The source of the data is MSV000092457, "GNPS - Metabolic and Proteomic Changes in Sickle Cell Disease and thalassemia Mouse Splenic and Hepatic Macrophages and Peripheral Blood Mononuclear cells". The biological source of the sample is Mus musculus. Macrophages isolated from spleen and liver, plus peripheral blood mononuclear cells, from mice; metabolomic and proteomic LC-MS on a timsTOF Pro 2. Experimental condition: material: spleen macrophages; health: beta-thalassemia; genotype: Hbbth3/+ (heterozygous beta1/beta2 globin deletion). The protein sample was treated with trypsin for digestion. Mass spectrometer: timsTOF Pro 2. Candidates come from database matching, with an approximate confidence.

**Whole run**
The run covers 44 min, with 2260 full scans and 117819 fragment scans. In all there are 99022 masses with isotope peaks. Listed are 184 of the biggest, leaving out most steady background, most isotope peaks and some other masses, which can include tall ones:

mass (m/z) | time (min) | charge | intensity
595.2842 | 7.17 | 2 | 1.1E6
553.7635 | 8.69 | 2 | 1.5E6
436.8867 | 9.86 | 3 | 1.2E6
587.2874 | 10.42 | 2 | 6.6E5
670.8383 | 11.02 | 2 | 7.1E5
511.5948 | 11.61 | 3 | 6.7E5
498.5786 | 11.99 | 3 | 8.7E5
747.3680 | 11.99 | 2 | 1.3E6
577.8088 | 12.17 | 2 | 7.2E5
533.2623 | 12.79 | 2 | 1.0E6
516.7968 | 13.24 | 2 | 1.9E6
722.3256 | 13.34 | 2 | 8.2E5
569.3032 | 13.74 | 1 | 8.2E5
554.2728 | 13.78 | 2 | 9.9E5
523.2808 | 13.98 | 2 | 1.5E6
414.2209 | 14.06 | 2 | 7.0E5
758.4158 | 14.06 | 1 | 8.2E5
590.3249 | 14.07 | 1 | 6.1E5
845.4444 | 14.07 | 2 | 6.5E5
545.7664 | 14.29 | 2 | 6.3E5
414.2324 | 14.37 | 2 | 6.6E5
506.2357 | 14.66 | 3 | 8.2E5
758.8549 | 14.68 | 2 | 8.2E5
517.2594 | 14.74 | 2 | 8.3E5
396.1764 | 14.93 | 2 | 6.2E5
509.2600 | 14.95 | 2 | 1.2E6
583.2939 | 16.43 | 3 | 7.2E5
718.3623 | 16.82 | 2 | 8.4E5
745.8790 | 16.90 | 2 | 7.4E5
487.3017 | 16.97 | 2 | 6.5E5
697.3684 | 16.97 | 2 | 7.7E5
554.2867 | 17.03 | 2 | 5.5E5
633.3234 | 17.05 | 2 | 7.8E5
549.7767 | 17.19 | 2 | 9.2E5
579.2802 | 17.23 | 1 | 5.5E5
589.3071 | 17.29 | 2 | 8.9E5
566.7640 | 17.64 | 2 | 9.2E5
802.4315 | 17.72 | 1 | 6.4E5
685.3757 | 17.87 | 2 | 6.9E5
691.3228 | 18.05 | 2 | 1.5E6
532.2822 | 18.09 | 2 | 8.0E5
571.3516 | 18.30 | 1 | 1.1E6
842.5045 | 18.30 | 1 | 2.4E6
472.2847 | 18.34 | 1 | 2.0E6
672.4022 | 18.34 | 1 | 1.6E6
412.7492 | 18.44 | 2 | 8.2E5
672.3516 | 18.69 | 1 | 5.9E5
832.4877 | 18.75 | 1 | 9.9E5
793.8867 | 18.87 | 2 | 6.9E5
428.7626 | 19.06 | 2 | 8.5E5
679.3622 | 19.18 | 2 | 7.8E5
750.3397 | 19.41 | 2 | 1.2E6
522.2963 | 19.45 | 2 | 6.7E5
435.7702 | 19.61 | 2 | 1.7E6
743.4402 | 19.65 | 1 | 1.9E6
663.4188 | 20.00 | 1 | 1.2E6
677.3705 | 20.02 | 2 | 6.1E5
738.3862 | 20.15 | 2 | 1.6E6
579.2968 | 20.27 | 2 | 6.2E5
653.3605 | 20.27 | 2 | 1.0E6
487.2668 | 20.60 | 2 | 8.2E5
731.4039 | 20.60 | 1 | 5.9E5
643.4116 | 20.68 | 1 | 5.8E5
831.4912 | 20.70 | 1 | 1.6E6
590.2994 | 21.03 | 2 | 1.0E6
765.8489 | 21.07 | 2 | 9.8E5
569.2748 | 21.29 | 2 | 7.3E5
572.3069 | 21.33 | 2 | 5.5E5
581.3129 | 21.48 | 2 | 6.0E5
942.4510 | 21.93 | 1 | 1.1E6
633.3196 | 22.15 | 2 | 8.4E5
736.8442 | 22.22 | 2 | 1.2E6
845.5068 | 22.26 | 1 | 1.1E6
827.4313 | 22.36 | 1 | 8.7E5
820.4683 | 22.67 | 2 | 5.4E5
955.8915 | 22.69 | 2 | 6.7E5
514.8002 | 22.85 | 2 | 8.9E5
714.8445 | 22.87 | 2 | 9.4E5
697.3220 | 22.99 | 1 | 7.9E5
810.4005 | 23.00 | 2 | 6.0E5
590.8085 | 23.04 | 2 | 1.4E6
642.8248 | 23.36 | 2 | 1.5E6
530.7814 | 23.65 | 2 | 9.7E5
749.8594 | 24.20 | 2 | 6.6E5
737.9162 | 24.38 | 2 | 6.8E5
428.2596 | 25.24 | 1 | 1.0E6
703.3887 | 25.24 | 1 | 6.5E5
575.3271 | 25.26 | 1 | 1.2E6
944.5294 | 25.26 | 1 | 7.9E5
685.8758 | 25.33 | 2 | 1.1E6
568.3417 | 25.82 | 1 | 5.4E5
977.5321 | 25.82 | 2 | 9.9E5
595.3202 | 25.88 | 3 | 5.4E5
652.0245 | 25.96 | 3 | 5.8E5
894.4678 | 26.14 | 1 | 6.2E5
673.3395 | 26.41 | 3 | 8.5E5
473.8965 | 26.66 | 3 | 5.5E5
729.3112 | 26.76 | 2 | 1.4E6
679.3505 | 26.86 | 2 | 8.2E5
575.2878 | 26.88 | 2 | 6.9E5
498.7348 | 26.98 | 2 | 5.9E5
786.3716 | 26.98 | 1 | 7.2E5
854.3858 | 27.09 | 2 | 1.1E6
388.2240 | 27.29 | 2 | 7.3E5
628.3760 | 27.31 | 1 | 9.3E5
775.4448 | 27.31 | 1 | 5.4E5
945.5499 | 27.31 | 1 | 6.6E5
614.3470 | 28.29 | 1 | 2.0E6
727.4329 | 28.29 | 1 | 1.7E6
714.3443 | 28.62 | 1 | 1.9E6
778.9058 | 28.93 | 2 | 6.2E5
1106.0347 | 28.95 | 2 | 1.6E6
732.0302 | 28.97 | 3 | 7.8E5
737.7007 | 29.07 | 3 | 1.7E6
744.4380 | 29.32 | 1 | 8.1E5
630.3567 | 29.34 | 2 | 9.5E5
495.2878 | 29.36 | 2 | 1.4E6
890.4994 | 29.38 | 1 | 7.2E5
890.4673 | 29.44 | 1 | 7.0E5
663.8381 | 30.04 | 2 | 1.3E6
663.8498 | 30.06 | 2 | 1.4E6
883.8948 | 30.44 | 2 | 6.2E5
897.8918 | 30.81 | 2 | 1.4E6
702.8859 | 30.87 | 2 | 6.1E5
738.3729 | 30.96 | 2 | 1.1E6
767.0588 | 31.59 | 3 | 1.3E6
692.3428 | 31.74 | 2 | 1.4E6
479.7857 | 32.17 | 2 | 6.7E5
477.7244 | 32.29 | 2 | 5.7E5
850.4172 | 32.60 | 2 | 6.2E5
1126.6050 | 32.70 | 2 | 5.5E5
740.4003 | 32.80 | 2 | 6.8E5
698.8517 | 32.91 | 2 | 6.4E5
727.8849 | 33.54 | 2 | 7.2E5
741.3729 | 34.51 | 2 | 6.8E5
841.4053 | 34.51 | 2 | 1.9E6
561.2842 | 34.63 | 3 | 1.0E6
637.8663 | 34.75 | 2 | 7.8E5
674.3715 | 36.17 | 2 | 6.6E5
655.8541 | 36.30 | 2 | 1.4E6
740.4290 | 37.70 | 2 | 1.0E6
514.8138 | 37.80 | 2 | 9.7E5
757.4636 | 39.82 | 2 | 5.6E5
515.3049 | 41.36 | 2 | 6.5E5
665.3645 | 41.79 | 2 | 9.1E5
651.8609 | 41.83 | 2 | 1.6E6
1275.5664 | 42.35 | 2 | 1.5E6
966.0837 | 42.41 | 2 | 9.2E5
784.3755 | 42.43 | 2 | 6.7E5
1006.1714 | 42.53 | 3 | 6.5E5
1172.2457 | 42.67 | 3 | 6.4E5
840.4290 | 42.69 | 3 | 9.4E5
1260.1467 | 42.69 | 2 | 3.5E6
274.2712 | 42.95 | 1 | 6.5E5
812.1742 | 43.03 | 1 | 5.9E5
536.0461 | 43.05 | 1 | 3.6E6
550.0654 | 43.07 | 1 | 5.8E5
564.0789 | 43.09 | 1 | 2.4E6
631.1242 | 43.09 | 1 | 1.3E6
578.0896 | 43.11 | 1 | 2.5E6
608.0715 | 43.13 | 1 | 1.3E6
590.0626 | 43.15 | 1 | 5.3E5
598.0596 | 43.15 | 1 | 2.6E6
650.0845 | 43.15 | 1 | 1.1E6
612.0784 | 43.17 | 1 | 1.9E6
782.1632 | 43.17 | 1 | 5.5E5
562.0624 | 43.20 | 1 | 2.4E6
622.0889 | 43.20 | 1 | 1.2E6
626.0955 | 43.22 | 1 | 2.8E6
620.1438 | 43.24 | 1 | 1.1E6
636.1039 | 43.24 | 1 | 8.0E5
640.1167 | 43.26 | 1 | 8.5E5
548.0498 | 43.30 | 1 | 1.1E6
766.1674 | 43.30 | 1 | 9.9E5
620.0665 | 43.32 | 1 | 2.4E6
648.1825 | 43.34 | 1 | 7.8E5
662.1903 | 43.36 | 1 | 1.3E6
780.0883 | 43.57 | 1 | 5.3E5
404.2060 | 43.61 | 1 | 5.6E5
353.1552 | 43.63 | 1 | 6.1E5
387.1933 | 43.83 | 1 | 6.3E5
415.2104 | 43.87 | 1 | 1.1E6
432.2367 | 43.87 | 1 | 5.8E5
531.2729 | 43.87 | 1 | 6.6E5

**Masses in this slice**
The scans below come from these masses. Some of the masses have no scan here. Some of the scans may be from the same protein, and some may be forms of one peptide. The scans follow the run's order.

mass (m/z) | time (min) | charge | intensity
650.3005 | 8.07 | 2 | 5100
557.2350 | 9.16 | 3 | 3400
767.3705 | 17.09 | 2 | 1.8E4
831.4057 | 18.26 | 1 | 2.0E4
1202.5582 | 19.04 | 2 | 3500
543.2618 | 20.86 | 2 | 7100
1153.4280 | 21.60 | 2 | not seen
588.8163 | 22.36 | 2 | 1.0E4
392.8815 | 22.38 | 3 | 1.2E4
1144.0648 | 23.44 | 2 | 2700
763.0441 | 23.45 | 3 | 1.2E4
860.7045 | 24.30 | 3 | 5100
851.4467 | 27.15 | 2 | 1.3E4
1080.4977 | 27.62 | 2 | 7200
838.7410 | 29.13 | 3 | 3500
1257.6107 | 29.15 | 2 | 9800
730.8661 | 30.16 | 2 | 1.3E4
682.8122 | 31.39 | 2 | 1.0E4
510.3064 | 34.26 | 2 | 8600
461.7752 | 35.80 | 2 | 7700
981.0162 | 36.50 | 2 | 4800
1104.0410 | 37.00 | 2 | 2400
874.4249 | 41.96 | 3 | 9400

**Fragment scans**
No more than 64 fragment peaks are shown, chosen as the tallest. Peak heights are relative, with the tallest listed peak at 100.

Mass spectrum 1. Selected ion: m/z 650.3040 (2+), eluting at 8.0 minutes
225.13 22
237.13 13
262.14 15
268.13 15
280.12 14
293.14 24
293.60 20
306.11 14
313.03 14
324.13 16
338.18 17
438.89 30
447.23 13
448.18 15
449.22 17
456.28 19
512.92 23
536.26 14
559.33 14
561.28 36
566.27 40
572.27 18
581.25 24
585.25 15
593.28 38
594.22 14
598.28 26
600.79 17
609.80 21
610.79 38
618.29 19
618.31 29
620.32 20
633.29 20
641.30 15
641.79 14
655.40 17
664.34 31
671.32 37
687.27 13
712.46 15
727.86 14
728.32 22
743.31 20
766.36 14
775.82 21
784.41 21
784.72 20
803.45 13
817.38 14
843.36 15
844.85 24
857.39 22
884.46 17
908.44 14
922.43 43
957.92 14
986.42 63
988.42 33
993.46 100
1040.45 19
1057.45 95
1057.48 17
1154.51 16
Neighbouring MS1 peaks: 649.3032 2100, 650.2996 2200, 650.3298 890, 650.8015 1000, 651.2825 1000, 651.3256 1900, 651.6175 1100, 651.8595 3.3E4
Interpreted peaks: y(7) at 857.39 | y(8) +E at 986.42 | y(9) +A at 1057.45 | y(10)^2 +K at 593.28 | b(5) at 572.27 | y(6)-CH4SO at 664.34 | y(8)-CH4SO at 922.43 | y(9)-CH4SO at 993.46 | y(9)-NH3 at 1040.45 | y(10)-CH4SO^2 at 561.28 | b(2)-H2O at 225.13 | b(8)-H2O at 843.36 | prec-CH4SO^2 at 618.31 | prec-H2O^2 at 641.30 | prec-NH3^2 at 641.79
Possible sequences:
1) NKAEEAM(ox)ATYR | 99%

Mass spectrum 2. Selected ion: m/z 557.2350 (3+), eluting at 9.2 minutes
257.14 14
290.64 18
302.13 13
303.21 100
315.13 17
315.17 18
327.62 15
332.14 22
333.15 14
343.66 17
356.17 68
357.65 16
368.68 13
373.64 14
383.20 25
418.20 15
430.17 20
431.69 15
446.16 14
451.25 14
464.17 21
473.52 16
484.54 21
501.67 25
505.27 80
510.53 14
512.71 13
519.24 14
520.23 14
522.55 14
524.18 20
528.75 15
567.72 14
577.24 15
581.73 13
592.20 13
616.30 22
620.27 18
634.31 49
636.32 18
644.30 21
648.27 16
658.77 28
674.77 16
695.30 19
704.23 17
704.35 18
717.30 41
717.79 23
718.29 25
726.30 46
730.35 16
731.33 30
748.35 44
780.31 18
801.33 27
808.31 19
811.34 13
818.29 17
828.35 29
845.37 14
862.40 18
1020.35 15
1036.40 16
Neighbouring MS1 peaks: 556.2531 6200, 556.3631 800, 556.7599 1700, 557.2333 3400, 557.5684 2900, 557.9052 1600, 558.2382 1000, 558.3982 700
Interpreted peaks: y(2) +KR at 303.21 | y(4) +SD at 505.27 | y(5) +E at 634.31 | y(6) +N at 748.35 | y(7) +N at 862.40 | y(11)^2 at 726.30 | b(3) +AFH at 356.17 | b(4) +Y at 519.24 | b(5) +E at 648.27 | b(6) +C(cam) at 808.31 | b(8) +NN at 1036.40 | y(5)-H2O at 616.30 | y(6)-H2O at 730.35 | y(6)-NH3 at 731.33 | y(7)-NH3 at 845.37 | y(9)-NH3^2 at 567.72 | y(11)-H2O^2 at 717.30 | y(11)-NH3^2 at 717.79 | a(6) at 780.31 | int. HYE at 430.17 | int. FHYE at 577.24 | y(11)-NH3^2 13C at 718.29
Possible sequences:
1) AFHYEC(cam)NNESDKR | 99%

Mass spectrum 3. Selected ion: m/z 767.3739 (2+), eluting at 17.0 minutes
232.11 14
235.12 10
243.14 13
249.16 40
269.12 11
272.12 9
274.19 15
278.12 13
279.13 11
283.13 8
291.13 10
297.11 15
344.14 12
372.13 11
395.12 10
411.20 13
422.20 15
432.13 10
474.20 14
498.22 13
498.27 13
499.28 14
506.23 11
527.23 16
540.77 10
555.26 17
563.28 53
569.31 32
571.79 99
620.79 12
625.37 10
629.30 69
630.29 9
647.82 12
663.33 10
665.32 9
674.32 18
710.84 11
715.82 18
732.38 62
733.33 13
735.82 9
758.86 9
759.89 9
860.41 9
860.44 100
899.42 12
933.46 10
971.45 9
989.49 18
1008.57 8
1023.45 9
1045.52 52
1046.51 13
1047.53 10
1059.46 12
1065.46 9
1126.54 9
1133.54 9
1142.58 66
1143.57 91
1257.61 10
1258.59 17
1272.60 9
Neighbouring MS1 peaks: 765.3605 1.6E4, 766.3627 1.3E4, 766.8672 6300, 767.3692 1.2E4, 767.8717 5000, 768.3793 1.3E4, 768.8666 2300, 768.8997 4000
Interpreted peaks: y(2) +VR at 274.19 | y(4) +SH at 498.27 | y(5) +A at 569.31 | y(6) +Y at 732.38 | y(7) +Q at 860.44 | y(9) +GQ at 1045.52 | y(10) +P at 1142.58 | y(10)^2 at 571.79 | y(11) +D at 1257.61 | y(11)^2 at 629.30 | y(12)^2 +Y at 710.84 | b(6) at 674.32 | y(7)-NH3^2 at 422.20 | y(8)-NH3 at 971.45 | y(10)-NH3^2 at 563.28 | y(11)-NH3^2 at 620.79 | a(2) at 249.16 | prec-NH3^2 at 758.86 | int. PGQQ at 411.20 | y(10) 13C at 1143.57
Possible sequences:
1) LYDPGQQYASHVR | 99%

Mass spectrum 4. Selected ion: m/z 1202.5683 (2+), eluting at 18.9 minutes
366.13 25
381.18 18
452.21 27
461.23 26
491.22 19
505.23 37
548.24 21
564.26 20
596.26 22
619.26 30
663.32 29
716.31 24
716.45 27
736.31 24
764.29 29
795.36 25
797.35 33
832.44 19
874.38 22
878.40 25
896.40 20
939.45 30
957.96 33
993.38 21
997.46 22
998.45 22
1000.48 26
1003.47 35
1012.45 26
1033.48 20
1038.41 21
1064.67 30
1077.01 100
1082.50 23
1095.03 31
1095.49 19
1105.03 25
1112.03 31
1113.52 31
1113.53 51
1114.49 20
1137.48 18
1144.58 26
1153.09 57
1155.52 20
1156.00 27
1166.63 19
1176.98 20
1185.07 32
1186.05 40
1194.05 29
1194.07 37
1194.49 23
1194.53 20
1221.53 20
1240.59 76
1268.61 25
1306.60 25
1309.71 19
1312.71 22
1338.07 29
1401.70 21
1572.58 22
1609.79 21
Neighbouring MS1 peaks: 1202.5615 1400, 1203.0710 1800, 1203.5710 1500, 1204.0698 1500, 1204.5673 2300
Interpreted peaks: y(3) +QAY at 381.18 | y(5) +SQ at 596.26 | y(7) +SN at 797.35 | y(8) +V at 896.40 | y(9) +T at 997.46 | b(6) at 663.32 | b(21)^2 at 1112.03 | y(8)-H2O at 878.40 | y(19)-NH3^2 at 1012.45 | b(18)-H2O^2 at 939.45 | b(19)-H2O^2 at 1003.47 | prec-NH3^2 at 1194.05
Possible sequences:
1) YLSEVASGENKQTTVSNSQQAY | 60%

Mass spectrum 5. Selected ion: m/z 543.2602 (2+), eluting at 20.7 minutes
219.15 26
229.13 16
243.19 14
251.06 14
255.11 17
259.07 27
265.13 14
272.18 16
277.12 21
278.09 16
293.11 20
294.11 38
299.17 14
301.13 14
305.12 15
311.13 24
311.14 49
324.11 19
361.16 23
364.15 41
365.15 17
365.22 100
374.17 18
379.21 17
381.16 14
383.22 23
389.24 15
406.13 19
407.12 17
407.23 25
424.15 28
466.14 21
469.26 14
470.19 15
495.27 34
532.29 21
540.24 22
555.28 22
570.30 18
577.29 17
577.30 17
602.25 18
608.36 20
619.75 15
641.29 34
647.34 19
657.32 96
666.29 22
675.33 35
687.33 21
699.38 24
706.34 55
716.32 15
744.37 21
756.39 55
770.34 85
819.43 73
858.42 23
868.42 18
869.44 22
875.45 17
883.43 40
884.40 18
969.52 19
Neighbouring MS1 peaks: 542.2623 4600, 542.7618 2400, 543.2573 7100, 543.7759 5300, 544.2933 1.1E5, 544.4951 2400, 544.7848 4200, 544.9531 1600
Interpreted peaks: y(3) +FAK at 365.22 | y(5) +M(ox)E at 641.29 | y(6) +E at 770.34 | y(7) +L at 883.43 | y(6)-CH4SO at 706.34 | y(7)-CH4SO at 819.43
Possible sequences:
1) TTLEM(ox)EFAK | 95%

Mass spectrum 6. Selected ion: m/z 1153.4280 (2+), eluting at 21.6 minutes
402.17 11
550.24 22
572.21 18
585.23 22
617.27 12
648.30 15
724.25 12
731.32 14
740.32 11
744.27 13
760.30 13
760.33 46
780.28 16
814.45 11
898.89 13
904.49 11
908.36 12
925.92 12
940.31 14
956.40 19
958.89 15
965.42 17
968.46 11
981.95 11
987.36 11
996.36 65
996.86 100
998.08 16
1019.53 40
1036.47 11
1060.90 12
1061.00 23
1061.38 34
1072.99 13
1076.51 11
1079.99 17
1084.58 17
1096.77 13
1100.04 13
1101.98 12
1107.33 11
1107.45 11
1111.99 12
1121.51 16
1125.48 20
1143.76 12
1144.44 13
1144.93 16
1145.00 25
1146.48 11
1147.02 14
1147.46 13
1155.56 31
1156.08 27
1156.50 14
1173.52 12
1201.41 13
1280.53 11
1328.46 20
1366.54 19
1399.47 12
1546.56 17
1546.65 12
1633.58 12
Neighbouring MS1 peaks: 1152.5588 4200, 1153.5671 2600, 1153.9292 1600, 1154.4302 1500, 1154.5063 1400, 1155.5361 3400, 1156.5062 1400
Interpreted peaks: y(4) at 550.24 | y(6) +DD at 780.28 | y(7) +C(cam) at 940.31 | y(10) +EC(cam)V at 1328.46 | y(11) +A at 1399.47 | y(12) +F at 1546.56 | y(13) +S at 1633.58 | y(16)^2 +PC(cam)T at 996.36 | y(17)^2 +E at 1060.90 | b(5) at 572.21 | b(7) +TS at 760.30 | b(10) +FAE at 1107.45 | b(12) +C(cam)V at 1366.54 | y(16)-H2O^2 at 987.36 | prec-H2O^2 at 1144.44 | prec-NH3^2 at 1144.93 | y(16)^2 13C at 996.86
Possible sequences:
1) ANEPC(cam)TSFAEC(cam)VC(cam)DDNC(cam)EK | 99%

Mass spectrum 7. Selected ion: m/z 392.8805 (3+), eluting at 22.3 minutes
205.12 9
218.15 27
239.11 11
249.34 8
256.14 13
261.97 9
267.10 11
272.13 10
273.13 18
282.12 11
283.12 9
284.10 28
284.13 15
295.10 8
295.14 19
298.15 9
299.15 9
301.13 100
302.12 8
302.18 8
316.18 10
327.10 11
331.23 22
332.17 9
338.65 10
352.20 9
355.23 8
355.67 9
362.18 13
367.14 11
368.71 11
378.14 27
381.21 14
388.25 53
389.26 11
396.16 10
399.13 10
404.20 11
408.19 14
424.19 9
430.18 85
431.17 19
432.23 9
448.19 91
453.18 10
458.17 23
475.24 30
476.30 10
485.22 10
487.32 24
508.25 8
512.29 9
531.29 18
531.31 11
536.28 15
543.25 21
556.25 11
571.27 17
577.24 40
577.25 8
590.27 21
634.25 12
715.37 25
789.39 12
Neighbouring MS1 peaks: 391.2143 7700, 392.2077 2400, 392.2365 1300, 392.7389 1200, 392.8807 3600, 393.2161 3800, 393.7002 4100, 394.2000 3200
Interpreted peaks: y(2) +AK at 218.15 | y(3) +L at 331.23 | y(4) +G at 388.25 | y(5) +V at 487.32 | b(3) +FYH at 448.19 | b(4) +E at 577.24 | b(6) +LV at 789.39
Possible sequences:
1) FYHELVGLAK | 99%

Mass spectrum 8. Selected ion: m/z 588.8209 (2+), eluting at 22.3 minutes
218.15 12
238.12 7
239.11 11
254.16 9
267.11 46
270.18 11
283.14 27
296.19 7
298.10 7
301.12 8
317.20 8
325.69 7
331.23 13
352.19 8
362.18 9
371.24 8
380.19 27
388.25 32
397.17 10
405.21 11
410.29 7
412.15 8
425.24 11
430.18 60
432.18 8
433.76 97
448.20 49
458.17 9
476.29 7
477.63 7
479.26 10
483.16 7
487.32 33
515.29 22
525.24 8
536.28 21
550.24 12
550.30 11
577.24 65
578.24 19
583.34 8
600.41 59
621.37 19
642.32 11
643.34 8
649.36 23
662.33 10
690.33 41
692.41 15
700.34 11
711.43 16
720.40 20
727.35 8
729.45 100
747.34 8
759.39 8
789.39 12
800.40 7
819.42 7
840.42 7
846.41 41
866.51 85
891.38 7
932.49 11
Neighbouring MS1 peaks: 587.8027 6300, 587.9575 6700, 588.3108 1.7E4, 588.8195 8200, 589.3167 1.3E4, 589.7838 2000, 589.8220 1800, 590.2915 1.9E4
Same neutral mass as scan 7, in a different charge state and at about the same time. Shared peaks include that scan's b(3), b(4), b(6), y(2), y(3), y(4) and y(5).
Interpreted peaks: y(2) +AK at 218.15 | y(3) +L at 331.23 | y(4) +G at 388.25 | y(5) +V at 487.32 | y(6) +L at 600.41 | y(7) +E at 729.45 | y(8) +H at 866.51 | y(8)^2 at 433.76 | y(9)^2 +Y at 515.29 | b(3) +FYH at 448.20 | b(4) +E at 577.24 | b(5) +L at 690.33 | b(6) +V at 789.39 | b(7) +G at 846.41 | y(7)-H2O at 711.43 | y(8)-NH3^2 at 425.24 | a(2) at 283.14 | a(5) at 662.33 | int. HE-CO at 239.11 | int. HE at 267.11 | int. LVG at 270.18 | int. HEL-H2O at 362.18 | int. HEL at 380.19 | int. HELV at 479.26
Possible sequences:
1) FYHELVGLAK | 99%

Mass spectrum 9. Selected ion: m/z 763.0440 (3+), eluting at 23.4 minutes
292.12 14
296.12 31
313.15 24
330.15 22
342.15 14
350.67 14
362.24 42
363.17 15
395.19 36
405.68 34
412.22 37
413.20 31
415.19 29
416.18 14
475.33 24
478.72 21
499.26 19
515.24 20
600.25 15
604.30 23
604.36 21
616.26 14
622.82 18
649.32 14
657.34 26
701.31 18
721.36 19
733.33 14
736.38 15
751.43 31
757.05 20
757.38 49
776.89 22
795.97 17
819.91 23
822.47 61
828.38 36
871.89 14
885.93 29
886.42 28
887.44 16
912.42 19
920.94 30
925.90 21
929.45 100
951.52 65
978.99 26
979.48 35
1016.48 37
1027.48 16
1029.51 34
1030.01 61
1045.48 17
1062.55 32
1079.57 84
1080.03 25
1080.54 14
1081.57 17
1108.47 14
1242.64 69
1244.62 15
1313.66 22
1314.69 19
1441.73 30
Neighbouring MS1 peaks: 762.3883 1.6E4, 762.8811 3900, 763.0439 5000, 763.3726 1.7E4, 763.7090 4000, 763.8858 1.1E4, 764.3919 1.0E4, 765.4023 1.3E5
Interpreted peaks: y(3) +SKK at 362.24 | y(4) +I at 475.33 | y(5) +E at 604.36 | y(6) +F at 751.43 | y(7) +A at 822.47 | y(8) +E at 951.52 | y(9) +Q at 1079.57 | y(10) +Y at 1242.64 | y(11) +A at 1313.66 | y(11)^2 at 657.34 | y(12) +Q at 1441.73 | y(12)^2 at 721.36 | y(15)^2 +NSQ at 885.93 | y(16)^2 +S at 929.45 | y(17)^2 +V at 978.99 | y(18)^2 +T at 1029.51 | y(19)^2 +T at 1080.03 | b(10) at 1045.48 | y(9)-NH3 at 1062.55 | y(13)-NH3^2 at 776.89 | y(14)-H2O^2 at 819.91 | y(16)-NH3^2 at 920.94 | b(3)-H2O at 313.15 | b(4)-H2O at 412.22 | b(4)-NH3 at 413.20 | b(5)-H2O at 499.26 | b(7)-NH3 at 701.31 | b(8)-H2O at 828.38 | b(10)-H2O at 1027.48 | prec-H2O^3 at 757.05 | prec-NH3^3 at 757.38 | int. QAY at 363.17 | int. SQQA at 415.19 | y(17)^2 13C at 979.48 | y(18)^2 13C at 1030.01
Possible sequences:
1) QTTVSNSQQAYQEAFEISKK | 99%

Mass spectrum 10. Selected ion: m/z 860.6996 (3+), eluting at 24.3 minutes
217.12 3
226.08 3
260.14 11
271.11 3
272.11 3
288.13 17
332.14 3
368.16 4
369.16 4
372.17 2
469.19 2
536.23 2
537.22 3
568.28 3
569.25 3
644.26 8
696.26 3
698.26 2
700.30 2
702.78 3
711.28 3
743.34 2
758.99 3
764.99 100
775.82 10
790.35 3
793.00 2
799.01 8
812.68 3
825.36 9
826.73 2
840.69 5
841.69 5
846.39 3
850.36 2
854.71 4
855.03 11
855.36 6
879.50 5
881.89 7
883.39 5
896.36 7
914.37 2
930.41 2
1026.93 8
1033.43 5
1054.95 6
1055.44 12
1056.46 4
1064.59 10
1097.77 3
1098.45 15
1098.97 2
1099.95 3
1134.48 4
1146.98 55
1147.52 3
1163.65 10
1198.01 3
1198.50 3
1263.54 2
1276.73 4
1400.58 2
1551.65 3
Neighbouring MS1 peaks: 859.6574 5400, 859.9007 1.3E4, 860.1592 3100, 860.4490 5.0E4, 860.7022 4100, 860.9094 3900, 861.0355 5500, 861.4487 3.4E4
Interpreted peaks: y(4) at 536.23 | y(5) +C(cam) at 696.26 | y(7) +TV at 896.36 | y(8) +H at 1033.43 | y(9) +T at 1134.48 | y(10) +E at 1263.54 | y(13)^2 +EAS at 775.82 | y(14)^2 +V at 825.36 | y(15)^2 +I at 881.89 | y(18)^2 +GC(cam)E at 1054.95 | y(19)^2 +S at 1098.45 | y(20)^2 +P at 1146.98 | y(20)^3 at 764.99 | b(2) +WT at 288.13 | y(12)-NH3^2 at 702.78 | a(2) at 260.14 | prec-H2O^3 at 854.71 | prec-NH3^3 at 855.03 | y(18)^2 13C at 1055.44
Possible sequences:
1) WTPSGC(cam)EIVEASETHTVC(cam)SC(cam)NR | 99%

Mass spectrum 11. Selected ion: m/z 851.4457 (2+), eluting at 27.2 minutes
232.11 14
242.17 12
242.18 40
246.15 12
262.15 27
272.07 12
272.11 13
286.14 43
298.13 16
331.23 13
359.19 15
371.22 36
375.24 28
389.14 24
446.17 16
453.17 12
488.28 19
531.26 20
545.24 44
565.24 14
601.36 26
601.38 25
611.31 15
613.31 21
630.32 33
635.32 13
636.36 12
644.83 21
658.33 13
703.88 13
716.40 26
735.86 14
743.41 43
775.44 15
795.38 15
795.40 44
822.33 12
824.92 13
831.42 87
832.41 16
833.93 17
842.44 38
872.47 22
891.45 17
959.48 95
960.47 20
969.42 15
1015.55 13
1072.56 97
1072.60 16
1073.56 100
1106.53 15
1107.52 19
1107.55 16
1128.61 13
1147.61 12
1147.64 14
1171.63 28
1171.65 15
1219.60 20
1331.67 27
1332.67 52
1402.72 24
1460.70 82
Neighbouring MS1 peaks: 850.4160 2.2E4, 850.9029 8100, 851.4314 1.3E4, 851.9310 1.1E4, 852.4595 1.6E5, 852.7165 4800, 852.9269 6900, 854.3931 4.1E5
Interpreted peaks: y(2) +AR at 246.15 | y(4) +LE at 488.28 | y(5) +L at 601.36 | y(6) +D at 716.40 | y(7) +D at 831.42 | y(8) +Q at 959.48 | y(9) +L at 1072.56 | y(10) +V at 1171.63 | y(11) +C(cam) at 1331.67 | y(12) +E at 1460.70 | b(2) +LK at 242.18 | b(3) +E at 371.22 | b(4) +C(cam) at 531.26 | b(5) +V at 630.32 | b(6) +L at 743.41 | prec-H2O^2 at 842.44 | y(9) 13C at 1073.56
Possible sequences:
1) LKEC(cam)VLQDDLLEAR | 99%

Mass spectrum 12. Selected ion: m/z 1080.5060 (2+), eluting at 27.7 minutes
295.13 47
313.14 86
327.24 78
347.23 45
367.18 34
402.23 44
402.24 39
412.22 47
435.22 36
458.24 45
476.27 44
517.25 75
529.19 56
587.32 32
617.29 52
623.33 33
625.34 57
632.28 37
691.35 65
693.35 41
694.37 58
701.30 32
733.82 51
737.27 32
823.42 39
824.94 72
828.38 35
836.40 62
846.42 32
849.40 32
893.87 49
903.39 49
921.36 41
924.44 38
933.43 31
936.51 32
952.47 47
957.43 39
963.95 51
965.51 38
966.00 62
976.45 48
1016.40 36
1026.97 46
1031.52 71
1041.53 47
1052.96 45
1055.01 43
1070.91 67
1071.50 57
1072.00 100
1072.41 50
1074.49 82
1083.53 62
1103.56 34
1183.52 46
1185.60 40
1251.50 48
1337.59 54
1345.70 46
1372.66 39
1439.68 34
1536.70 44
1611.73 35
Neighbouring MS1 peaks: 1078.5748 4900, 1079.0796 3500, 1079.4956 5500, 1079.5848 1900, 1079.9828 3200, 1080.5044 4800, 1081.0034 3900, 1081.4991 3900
Interpreted peaks: y(3) +ISK at 347.23 | y(4) +E at 476.27 | y(5) +F at 623.33 | y(6) +A at 694.37 | y(7) +E at 823.42 | y(8) +Q(deam) at 952.47 | b(5) at 517.25 | b(12) at 1337.59 | b(4)-H2O at 412.22 | b(7)-NH3 at 701.30 | b(8)-H2O at 828.38 | b(9)-NH3 at 957.43 | prec-H2O^2 at 1071.50 | prec-NH3^2 at 1072.00
Possible sequences:
1) QTTVSNSQQAYQ(deam)EAFEISK | 50%
2) QTTVSNSQQ(deam)AYQEAFEISK | 20%
3) QTTVSN(deam)SQQAYQEAFEISK | 5%

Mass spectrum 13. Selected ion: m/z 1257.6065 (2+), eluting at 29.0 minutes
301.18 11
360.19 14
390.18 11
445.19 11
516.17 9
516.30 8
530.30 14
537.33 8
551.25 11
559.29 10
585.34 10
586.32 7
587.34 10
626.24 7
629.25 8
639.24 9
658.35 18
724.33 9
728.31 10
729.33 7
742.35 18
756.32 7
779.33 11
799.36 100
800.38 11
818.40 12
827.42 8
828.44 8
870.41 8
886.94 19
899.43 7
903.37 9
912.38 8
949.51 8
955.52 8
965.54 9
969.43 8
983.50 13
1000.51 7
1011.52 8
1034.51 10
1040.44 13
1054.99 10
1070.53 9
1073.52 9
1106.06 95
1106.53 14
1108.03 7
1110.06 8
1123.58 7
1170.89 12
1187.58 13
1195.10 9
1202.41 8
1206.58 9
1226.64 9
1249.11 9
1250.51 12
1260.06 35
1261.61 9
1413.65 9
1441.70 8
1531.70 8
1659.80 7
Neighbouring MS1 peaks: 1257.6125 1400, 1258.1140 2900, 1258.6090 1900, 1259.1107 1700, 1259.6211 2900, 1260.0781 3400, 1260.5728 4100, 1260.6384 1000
Interpreted peaks: y(3) +QGR at 360.19 | y(5) +AV at 530.30 | y(6) +Q at 658.35 | y(7) +C(cam) at 818.40 | y(10) +IQQ at 1187.58 | y(13) +SEQ at 1531.70 | y(14) +Q at 1659.80 | y(15)^2 +L at 886.94 | b(4) at 516.17 | b(5) +L at 629.25 | b(6) +I at 742.35 | b(8) +LQ at 983.50 | b(9) +S at 1070.53 | b(6)-H2O at 724.33 | prec-NH3^2 at 1249.11
Possible sequences:
1) C(pyrocam)KEDLILQSEQIQQC(cam)QAVQGR | 70%

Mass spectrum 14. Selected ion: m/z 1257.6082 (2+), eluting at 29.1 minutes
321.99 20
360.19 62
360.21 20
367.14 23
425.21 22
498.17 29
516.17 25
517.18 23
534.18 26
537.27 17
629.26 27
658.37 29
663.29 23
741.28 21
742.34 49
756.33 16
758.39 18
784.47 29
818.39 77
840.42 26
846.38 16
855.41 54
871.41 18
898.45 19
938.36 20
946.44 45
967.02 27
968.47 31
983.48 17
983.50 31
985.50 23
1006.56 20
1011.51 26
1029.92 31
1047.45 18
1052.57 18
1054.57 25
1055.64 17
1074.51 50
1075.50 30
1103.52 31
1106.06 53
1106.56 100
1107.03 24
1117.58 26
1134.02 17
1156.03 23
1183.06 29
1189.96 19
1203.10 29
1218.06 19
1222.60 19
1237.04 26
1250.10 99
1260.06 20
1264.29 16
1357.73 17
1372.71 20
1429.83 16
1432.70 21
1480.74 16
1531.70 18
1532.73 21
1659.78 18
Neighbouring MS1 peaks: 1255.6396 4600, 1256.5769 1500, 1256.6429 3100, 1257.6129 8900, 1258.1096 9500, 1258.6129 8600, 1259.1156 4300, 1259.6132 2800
Interpreted peaks: y(3) +QGR at 360.19 | y(6) +QAV at 658.37 | y(7) +C(cam) at 818.39 | y(8) +Q at 946.44 | y(9) +Q at 1074.51 | y(13) at 1531.70 | y(14) +Q at 1659.78 | b(4) at 516.17 | b(5) +L at 629.26 | b(6) +I at 742.34 | b(7) +L at 855.41 | b(8) +Q at 983.48 | b(4)-H2O at 498.17
Possible sequences:
1) C(pyrocam)KEDLILQSEQIQQC(cam)QAVQGR | 70%

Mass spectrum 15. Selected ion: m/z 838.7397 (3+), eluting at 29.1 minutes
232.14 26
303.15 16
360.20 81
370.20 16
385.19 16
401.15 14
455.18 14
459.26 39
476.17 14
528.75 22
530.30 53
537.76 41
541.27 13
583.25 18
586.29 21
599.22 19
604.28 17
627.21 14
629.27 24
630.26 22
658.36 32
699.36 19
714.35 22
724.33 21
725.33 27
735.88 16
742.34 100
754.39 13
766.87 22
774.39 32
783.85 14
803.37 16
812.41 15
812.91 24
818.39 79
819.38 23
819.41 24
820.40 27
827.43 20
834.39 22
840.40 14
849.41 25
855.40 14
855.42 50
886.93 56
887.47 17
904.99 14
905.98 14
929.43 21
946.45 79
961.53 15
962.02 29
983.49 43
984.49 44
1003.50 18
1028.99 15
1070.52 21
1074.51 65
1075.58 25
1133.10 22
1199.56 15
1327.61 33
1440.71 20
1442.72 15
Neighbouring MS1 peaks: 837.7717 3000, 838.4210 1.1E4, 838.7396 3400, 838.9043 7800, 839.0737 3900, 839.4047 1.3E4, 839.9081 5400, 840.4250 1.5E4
Interpreted peaks: y(2) +GR at 232.14 | y(3) +Q at 360.20 | y(4) +V at 459.26 | y(5) +A at 530.30 | y(6) +Q at 658.36 | y(7) +C(cam) at 818.39 | y(8) +Q at 946.45 | y(9) +Q at 1074.51 | y(9)^2 at 537.76 | y(15)^2 at 886.93 | b(3) +C(pyrocam)KE at 401.15 | b(5) +DL at 629.27 | b(6) +I at 742.34 | b(7) +L at 855.42 | b(8) +Q at 983.49 | b(9) +S at 1070.52 | b(10) +E at 1199.56 | b(11) +Q at 1327.61 | b(12) +I at 1440.71 | y(8)-NH3 at 929.43 | y(12)-NH3^2 at 714.35 | b(6)-H2O at 724.33 | b(14)-NH3^2 at 840.40 | a(7) at 827.43 | b(8) 13C at 984.49
Possible sequences:
1) C(pyrocam)KEDLILQSEQIQQC(cam)QAVQGR | 70%

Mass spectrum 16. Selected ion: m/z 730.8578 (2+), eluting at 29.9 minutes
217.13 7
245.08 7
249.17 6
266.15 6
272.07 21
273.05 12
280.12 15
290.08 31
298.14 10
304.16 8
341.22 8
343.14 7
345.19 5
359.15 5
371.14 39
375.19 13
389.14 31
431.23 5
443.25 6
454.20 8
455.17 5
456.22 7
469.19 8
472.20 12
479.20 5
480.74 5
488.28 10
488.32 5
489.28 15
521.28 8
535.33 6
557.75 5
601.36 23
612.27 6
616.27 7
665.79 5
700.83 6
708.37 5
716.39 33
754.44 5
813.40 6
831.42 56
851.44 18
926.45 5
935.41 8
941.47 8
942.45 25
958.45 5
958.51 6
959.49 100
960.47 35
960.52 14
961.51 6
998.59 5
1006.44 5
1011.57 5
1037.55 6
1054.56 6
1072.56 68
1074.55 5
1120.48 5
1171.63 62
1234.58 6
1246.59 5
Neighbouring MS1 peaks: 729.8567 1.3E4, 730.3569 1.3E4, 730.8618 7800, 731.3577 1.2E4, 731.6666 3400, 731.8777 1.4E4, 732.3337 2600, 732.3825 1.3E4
Against scan 11, this peptide measures about 241.18 Da lighter. The peaks in common include scan 11's y(4), y(5), y(6), y(7), y(8), y(9) and y(10). Shifted by that mass: scan 11's b(4) to 290.08 (b(2) here).
Interpreted peaks: y(3) +EAR at 375.19 | y(4) +L at 488.28 | y(5) +L at 601.36 | y(6) +D at 716.39 | y(7) +D at 831.42 | y(8) +Q at 959.49 | y(9) +L at 1072.56 | y(10) +V at 1171.63 | b(2) +EC(cam) at 290.08 | y(7)-H2O at 813.40 | y(8)-H2O at 941.47 | y(8)-NH3 at 942.45 | y(9)-H2O at 1054.56 | b(2)-H2O at 272.07 | b(3)-H2O at 371.14 | b(5)-H2O at 612.27 | int. VLQ at 341.22 | int. LQDD at 472.20
Possible sequences:
1) EC(cam)VLQDDLLEAR | 99%

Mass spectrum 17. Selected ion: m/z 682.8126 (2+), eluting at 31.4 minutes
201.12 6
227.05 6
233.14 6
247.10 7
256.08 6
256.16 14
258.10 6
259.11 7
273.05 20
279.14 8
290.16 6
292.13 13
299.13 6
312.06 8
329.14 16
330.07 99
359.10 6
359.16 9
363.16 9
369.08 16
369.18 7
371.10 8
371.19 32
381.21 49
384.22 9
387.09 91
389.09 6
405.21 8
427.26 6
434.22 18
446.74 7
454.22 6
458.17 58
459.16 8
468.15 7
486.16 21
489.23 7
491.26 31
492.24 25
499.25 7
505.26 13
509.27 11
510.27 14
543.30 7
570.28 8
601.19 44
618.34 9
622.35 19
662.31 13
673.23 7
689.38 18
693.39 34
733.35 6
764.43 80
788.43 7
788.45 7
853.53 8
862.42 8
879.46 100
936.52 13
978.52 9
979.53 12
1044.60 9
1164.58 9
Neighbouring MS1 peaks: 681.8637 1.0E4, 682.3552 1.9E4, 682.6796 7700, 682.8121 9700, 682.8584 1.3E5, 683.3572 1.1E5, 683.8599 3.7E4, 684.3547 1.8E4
Interpreted peaks: y(3) +YAK at 381.21 | y(4) +Q at 509.27 | y(5) +L at 622.35 | y(6) +A at 693.39 | y(7) +A at 764.43 | y(8) +D at 879.46 | y(9) +V at 978.52 | b(2) +C(pyrocam)E at 273.05 | b(3) +G at 330.07 | b(4) +G at 387.09 | b(5) +V at 486.16 | b(6) +D at 601.19 | y(2)-NH3 at 201.12 | y(4)-H2O at 491.26 | y(4)-NH3 at 492.24 | y(8)-NH3 at 862.42 | b(3)-H2O at 312.06 | b(4)-H2O at 369.08 | b(5)-H2O at 468.15 | a(4) at 359.10 | a(5) at 458.17 | int. AAL at 256.16 | int. QY at 292.13 | int. GGVD at 329.14 | int. QYA at 363.16 | int. DAAL at 371.19 | int. AALQ at 384.22 | int. LQY at 405.21 | y(9) 13C at 979.53
Possible sequences:
1) C(pyrocam)EGGVDAALQYAK | 75%

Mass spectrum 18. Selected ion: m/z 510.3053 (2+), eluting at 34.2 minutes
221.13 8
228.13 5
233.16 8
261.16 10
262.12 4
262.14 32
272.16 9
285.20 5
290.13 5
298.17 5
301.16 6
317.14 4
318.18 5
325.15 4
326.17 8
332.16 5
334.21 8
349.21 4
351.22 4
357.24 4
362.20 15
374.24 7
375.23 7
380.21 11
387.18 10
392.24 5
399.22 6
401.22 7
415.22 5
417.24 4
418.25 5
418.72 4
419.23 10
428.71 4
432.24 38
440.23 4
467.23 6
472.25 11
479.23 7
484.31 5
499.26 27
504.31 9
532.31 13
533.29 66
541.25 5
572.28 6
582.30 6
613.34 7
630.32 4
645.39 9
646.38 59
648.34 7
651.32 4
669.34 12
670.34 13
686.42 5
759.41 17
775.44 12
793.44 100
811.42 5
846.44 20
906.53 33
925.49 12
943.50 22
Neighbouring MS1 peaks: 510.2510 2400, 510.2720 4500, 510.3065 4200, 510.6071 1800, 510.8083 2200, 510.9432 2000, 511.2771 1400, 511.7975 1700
Interpreted peaks: y(2) +DK at 262.14 | y(3) +I at 375.23 | y(4) +G at 432.24 | y(5) +T at 533.29 | y(6) +L at 646.38 | y(7) +F at 793.44 | y(8) +L at 906.53 | b(3) +ILF at 374.24 | b(6) +LTG at 645.39 | y(7)-H2O at 775.44 | int. LF at 261.16 | int. LTG at 272.16 | int. TGID at 387.18 | int. FLTG at 419.23
Possible sequences:
1) ILFLTGIDK | 99%

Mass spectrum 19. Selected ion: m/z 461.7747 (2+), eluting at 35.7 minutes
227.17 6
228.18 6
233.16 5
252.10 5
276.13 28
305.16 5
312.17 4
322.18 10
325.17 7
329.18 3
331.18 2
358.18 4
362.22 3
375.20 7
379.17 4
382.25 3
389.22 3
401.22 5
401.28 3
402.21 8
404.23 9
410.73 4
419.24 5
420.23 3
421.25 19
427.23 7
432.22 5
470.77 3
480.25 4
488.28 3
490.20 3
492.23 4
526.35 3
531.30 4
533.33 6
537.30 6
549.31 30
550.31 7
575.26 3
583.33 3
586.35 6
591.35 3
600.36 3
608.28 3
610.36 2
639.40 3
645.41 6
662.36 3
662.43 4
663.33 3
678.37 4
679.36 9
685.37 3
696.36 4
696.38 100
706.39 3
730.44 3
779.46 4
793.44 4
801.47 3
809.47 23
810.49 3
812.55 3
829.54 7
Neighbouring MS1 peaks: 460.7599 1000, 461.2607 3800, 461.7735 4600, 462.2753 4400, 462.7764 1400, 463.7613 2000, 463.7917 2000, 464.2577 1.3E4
Interpreted peaks: y(2) +FR at 322.18 | y(3) +V at 421.25 | y(4) +Q at 549.31 | y(5) +F at 696.38 | y(6) +L at 809.47 | b(2) +LL at 227.17 | y(2)-NH3 at 305.16 | y(3)-NH3 at 404.23 | y(4)-H2O at 531.30 | y(5)-NH3 at 679.36 | b(6)-H2O at 730.44 | int. FQ at 276.13 | int. FQV at 375.20 | int. LFQ at 389.22 | int. LFQV at 488.28
Possible sequences:
1) LLFQVFR | 99%

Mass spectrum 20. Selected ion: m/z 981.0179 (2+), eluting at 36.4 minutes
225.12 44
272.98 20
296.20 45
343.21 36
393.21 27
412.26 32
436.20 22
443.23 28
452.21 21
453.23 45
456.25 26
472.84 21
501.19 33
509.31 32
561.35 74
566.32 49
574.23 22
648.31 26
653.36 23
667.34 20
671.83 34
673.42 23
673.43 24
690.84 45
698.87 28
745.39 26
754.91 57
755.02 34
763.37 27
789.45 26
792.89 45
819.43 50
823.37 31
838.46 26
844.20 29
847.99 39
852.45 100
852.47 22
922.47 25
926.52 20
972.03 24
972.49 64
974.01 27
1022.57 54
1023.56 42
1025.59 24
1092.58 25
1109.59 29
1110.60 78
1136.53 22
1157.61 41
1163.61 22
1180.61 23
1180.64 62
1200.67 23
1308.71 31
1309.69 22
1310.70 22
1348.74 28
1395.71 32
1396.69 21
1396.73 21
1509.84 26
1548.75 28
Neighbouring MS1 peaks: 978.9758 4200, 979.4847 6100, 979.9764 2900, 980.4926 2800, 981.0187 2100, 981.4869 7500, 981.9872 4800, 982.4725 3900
Interpreted peaks: y(6) at 673.42 | y(9) +PHD at 1022.57 | y(10) +S at 1109.59 | y(11) +A at 1180.64 | y(12) +Q at 1308.71 | y(13) +S at 1395.71 | y(14)^2 +L at 754.91 | y(15)^2 +E at 819.43 | b(4) at 453.23 | b(5) +L at 566.32 | b(6) +S at 653.36 | b(8) +QA at 852.45 | y(10)-NH3 at 1092.58 | y(11)-NH3 at 1163.61 | b(15)-H2O^2 at 792.89 | a(3) at 296.20 | prec-H2O^2 at 972.03 | prec-NH3^2 at 972.49
Possible sequences:
1) (pyro)-ELVELSQASPHDISNVLK | 40%

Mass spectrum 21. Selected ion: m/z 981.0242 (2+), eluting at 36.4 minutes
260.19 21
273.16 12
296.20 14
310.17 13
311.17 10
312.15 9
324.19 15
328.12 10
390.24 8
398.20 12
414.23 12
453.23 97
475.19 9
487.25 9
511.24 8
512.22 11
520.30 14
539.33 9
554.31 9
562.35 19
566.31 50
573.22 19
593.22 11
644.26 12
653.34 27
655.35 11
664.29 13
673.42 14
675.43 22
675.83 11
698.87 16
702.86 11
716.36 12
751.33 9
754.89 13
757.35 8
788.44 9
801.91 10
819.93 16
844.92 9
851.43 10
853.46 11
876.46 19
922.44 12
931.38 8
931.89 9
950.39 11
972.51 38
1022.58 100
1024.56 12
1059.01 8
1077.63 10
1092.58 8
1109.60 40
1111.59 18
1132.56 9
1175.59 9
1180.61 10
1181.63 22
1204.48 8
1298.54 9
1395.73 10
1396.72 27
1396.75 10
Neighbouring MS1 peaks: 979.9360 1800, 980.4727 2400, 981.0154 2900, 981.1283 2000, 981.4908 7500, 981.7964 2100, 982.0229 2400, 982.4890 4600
Interpreted peaks: y(2) +LK at 260.19 | y(6) at 673.42 | y(7) +D at 788.44 | y(9) +PH at 1022.58 | y(10) +S at 1109.60 | y(11) +A at 1180.61 | y(13) +SQ at 1395.73 | b(3) +(pyro)-ELV at 324.19 | b(4) +E at 453.23 | b(5) +L at 566.31 | b(6) +S at 653.34 | b(16)^2 at 851.43 | y(10)-NH3 at 1092.58 | b(9)-NH3 at 922.44 | a(3) at 296.20 | prec-NH3^2 at 972.51 | int. ISNV at 414.23
Possible sequences:
1) (pyro)-ELVELSQASPHDISNVLK | 75%

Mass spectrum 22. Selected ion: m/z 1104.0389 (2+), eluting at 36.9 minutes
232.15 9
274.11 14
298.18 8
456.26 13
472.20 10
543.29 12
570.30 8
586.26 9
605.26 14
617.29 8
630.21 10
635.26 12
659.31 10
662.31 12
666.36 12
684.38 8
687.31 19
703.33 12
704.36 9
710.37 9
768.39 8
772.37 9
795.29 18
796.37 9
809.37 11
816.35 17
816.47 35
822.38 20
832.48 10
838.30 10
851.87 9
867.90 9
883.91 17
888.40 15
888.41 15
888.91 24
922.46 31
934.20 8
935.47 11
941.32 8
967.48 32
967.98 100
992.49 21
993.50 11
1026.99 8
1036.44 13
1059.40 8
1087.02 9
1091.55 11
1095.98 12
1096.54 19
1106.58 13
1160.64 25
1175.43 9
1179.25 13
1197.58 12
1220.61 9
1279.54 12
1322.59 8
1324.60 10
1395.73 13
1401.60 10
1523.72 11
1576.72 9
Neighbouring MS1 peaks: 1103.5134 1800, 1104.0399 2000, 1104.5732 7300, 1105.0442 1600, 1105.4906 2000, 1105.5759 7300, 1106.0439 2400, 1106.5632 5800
Interpreted peaks: y(8) at 822.38 | y(9) +L at 935.47 | y(10) +G at 992.49 | y(11) +V at 1091.55 | y(12) +E at 1220.61 | y(15) +SDT at 1523.72 | y(19)^2 at 967.48 | b(6) at 684.38 | b(6)-H2O at 666.36 | b(11)-H2O at 1197.58
Possible sequences:
1) SWPISISDTEVGLDTSSGDLK | 90%

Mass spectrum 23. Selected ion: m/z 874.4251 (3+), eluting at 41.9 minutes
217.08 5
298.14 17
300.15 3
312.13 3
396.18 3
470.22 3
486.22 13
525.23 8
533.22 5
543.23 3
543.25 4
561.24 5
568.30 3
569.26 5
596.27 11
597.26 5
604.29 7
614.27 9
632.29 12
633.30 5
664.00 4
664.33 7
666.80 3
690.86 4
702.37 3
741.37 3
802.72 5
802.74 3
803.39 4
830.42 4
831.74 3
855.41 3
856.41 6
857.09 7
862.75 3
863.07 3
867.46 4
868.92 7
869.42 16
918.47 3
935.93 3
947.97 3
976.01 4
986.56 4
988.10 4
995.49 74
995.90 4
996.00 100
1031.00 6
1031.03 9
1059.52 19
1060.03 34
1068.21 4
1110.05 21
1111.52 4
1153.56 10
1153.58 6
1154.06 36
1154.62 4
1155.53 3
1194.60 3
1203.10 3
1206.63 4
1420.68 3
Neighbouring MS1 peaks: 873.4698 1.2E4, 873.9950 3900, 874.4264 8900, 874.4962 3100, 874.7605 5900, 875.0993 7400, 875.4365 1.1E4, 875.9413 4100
Interpreted peaks: y(15)^2 at 868.92 | y(16)^2 +V at 918.47 | y(18)^2 +PG at 995.49 | y(19)^2 +A at 1031.03 | y(20)^2 +G at 1059.52 | y(21)^2 +T at 1110.05 | y(22)^2 +S at 1153.56 | y(23)^2 +V at 1203.10 | b(2) +ES at 217.08 | b(6) at 561.24 | b(7) +A at 632.29 | y(23)-NH3^2 at 1194.60 | b(3)-H2O at 298.14 | b(5)-H2O at 486.22 | b(6)-H2O at 543.25 | b(7)-H2O at 614.27 | y(18)^2 13C at 996.00 | y(20)^2 13C at 1060.03
Possible sequences:
1) ESVSTGAPGVAFVSFAHMESVLNER | 90%

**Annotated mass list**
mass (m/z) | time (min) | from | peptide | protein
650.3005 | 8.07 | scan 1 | NKAEEAM(ox)ATYR | Arhgap45
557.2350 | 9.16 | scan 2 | AFHYEC(cam)NNESDKR | Arhgap45
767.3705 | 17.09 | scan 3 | LYDPGQQYASHVR | Arhgap45
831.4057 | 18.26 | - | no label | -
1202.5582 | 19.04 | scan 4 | YLSEVASGENKQTTVSNSQQAY (uncertain) | Ywhab, if the peptide is right
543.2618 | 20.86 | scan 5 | TTLEM(ox)EFAK | Arhgap45
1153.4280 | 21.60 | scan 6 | ANEPC(cam)TSFAEC(cam)VC(cam)DDNC(cam)EK | Ncoa4
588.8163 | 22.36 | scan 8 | FYHELVGLAK | Arhgap45
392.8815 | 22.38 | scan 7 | FYHELVGLAK | Arhgap45
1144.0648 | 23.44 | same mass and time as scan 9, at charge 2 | QTTVSNSQQAYQEAFEISKK | Ywhab
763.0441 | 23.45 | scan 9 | QTTVSNSQQAYQEAFEISKK | Ywhab
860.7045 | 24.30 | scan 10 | WTPSGC(cam)EIVEASETHTVC(cam)SC(cam)NR | Adgre1
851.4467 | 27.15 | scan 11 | LKEC(cam)VLQDDLLEAR | Arhgap45
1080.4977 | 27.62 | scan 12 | QTTVSNSQQAYQ(deam)EAFEISK (uncertain) | Ywhab, if the peptide is right
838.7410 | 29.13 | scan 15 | C(pyrocam)KEDLILQSEQIQQC(cam)QAVQGR (uncertain) | Adgre1, if the peptide is right
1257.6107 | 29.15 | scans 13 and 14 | C(pyrocam)KEDLILQSEQIQQC(cam)QAVQGR (uncertain) | Adgre1, if the peptide is right
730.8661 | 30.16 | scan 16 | EC(cam)VLQDDLLEAR | Arhgap45
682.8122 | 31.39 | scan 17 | C(pyrocam)EGGVDAALQYAK (uncertain) | Arhgap45, if the peptide is right
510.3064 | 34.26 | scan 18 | ILFLTGIDK | Adgre1
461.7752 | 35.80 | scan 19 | LLFQVFR | Ncoa4
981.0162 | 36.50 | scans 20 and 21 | (pyro)-ELVELSQASPHDISNVLK (uncertain) | Arhgap45, if the peptide is right
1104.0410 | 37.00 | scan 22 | SWPISISDTEVGLDTSSGDLK | Arhgap45
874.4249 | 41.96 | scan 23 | ESVSTGAPGVAFVSFAHMESVLNER | Adgre1

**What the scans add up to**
- Scans 1, 2, 3, 5, 7, 8, 11, 16 and 22: 8 peptides of Rho GTPase-activating protein 45 (Arhgap45, Q3TBD2). These scans cover residues 132-145, 188-200, 306-314, 456-466, 532-544, 618-638 and 846-855 of its 1116 residues. Scans 17, 20 and 21 may belong here too.
- Scans 6 and 19: 2 peptides of Nuclear receptor coactivator 4 (Ncoa4, Q5U4H9). These scans cover residues 336-342 and 417-435 of its 625 residues.
- Scans 10, 18 and 23: 3 peptides of Adhesion G protein-coupled receptor E1 (Adgre1, Q61549). These scans cover residues 519-543, 607-628 and 695-703 of its 931 residues. Scans 13, 14 and 15 may belong here too.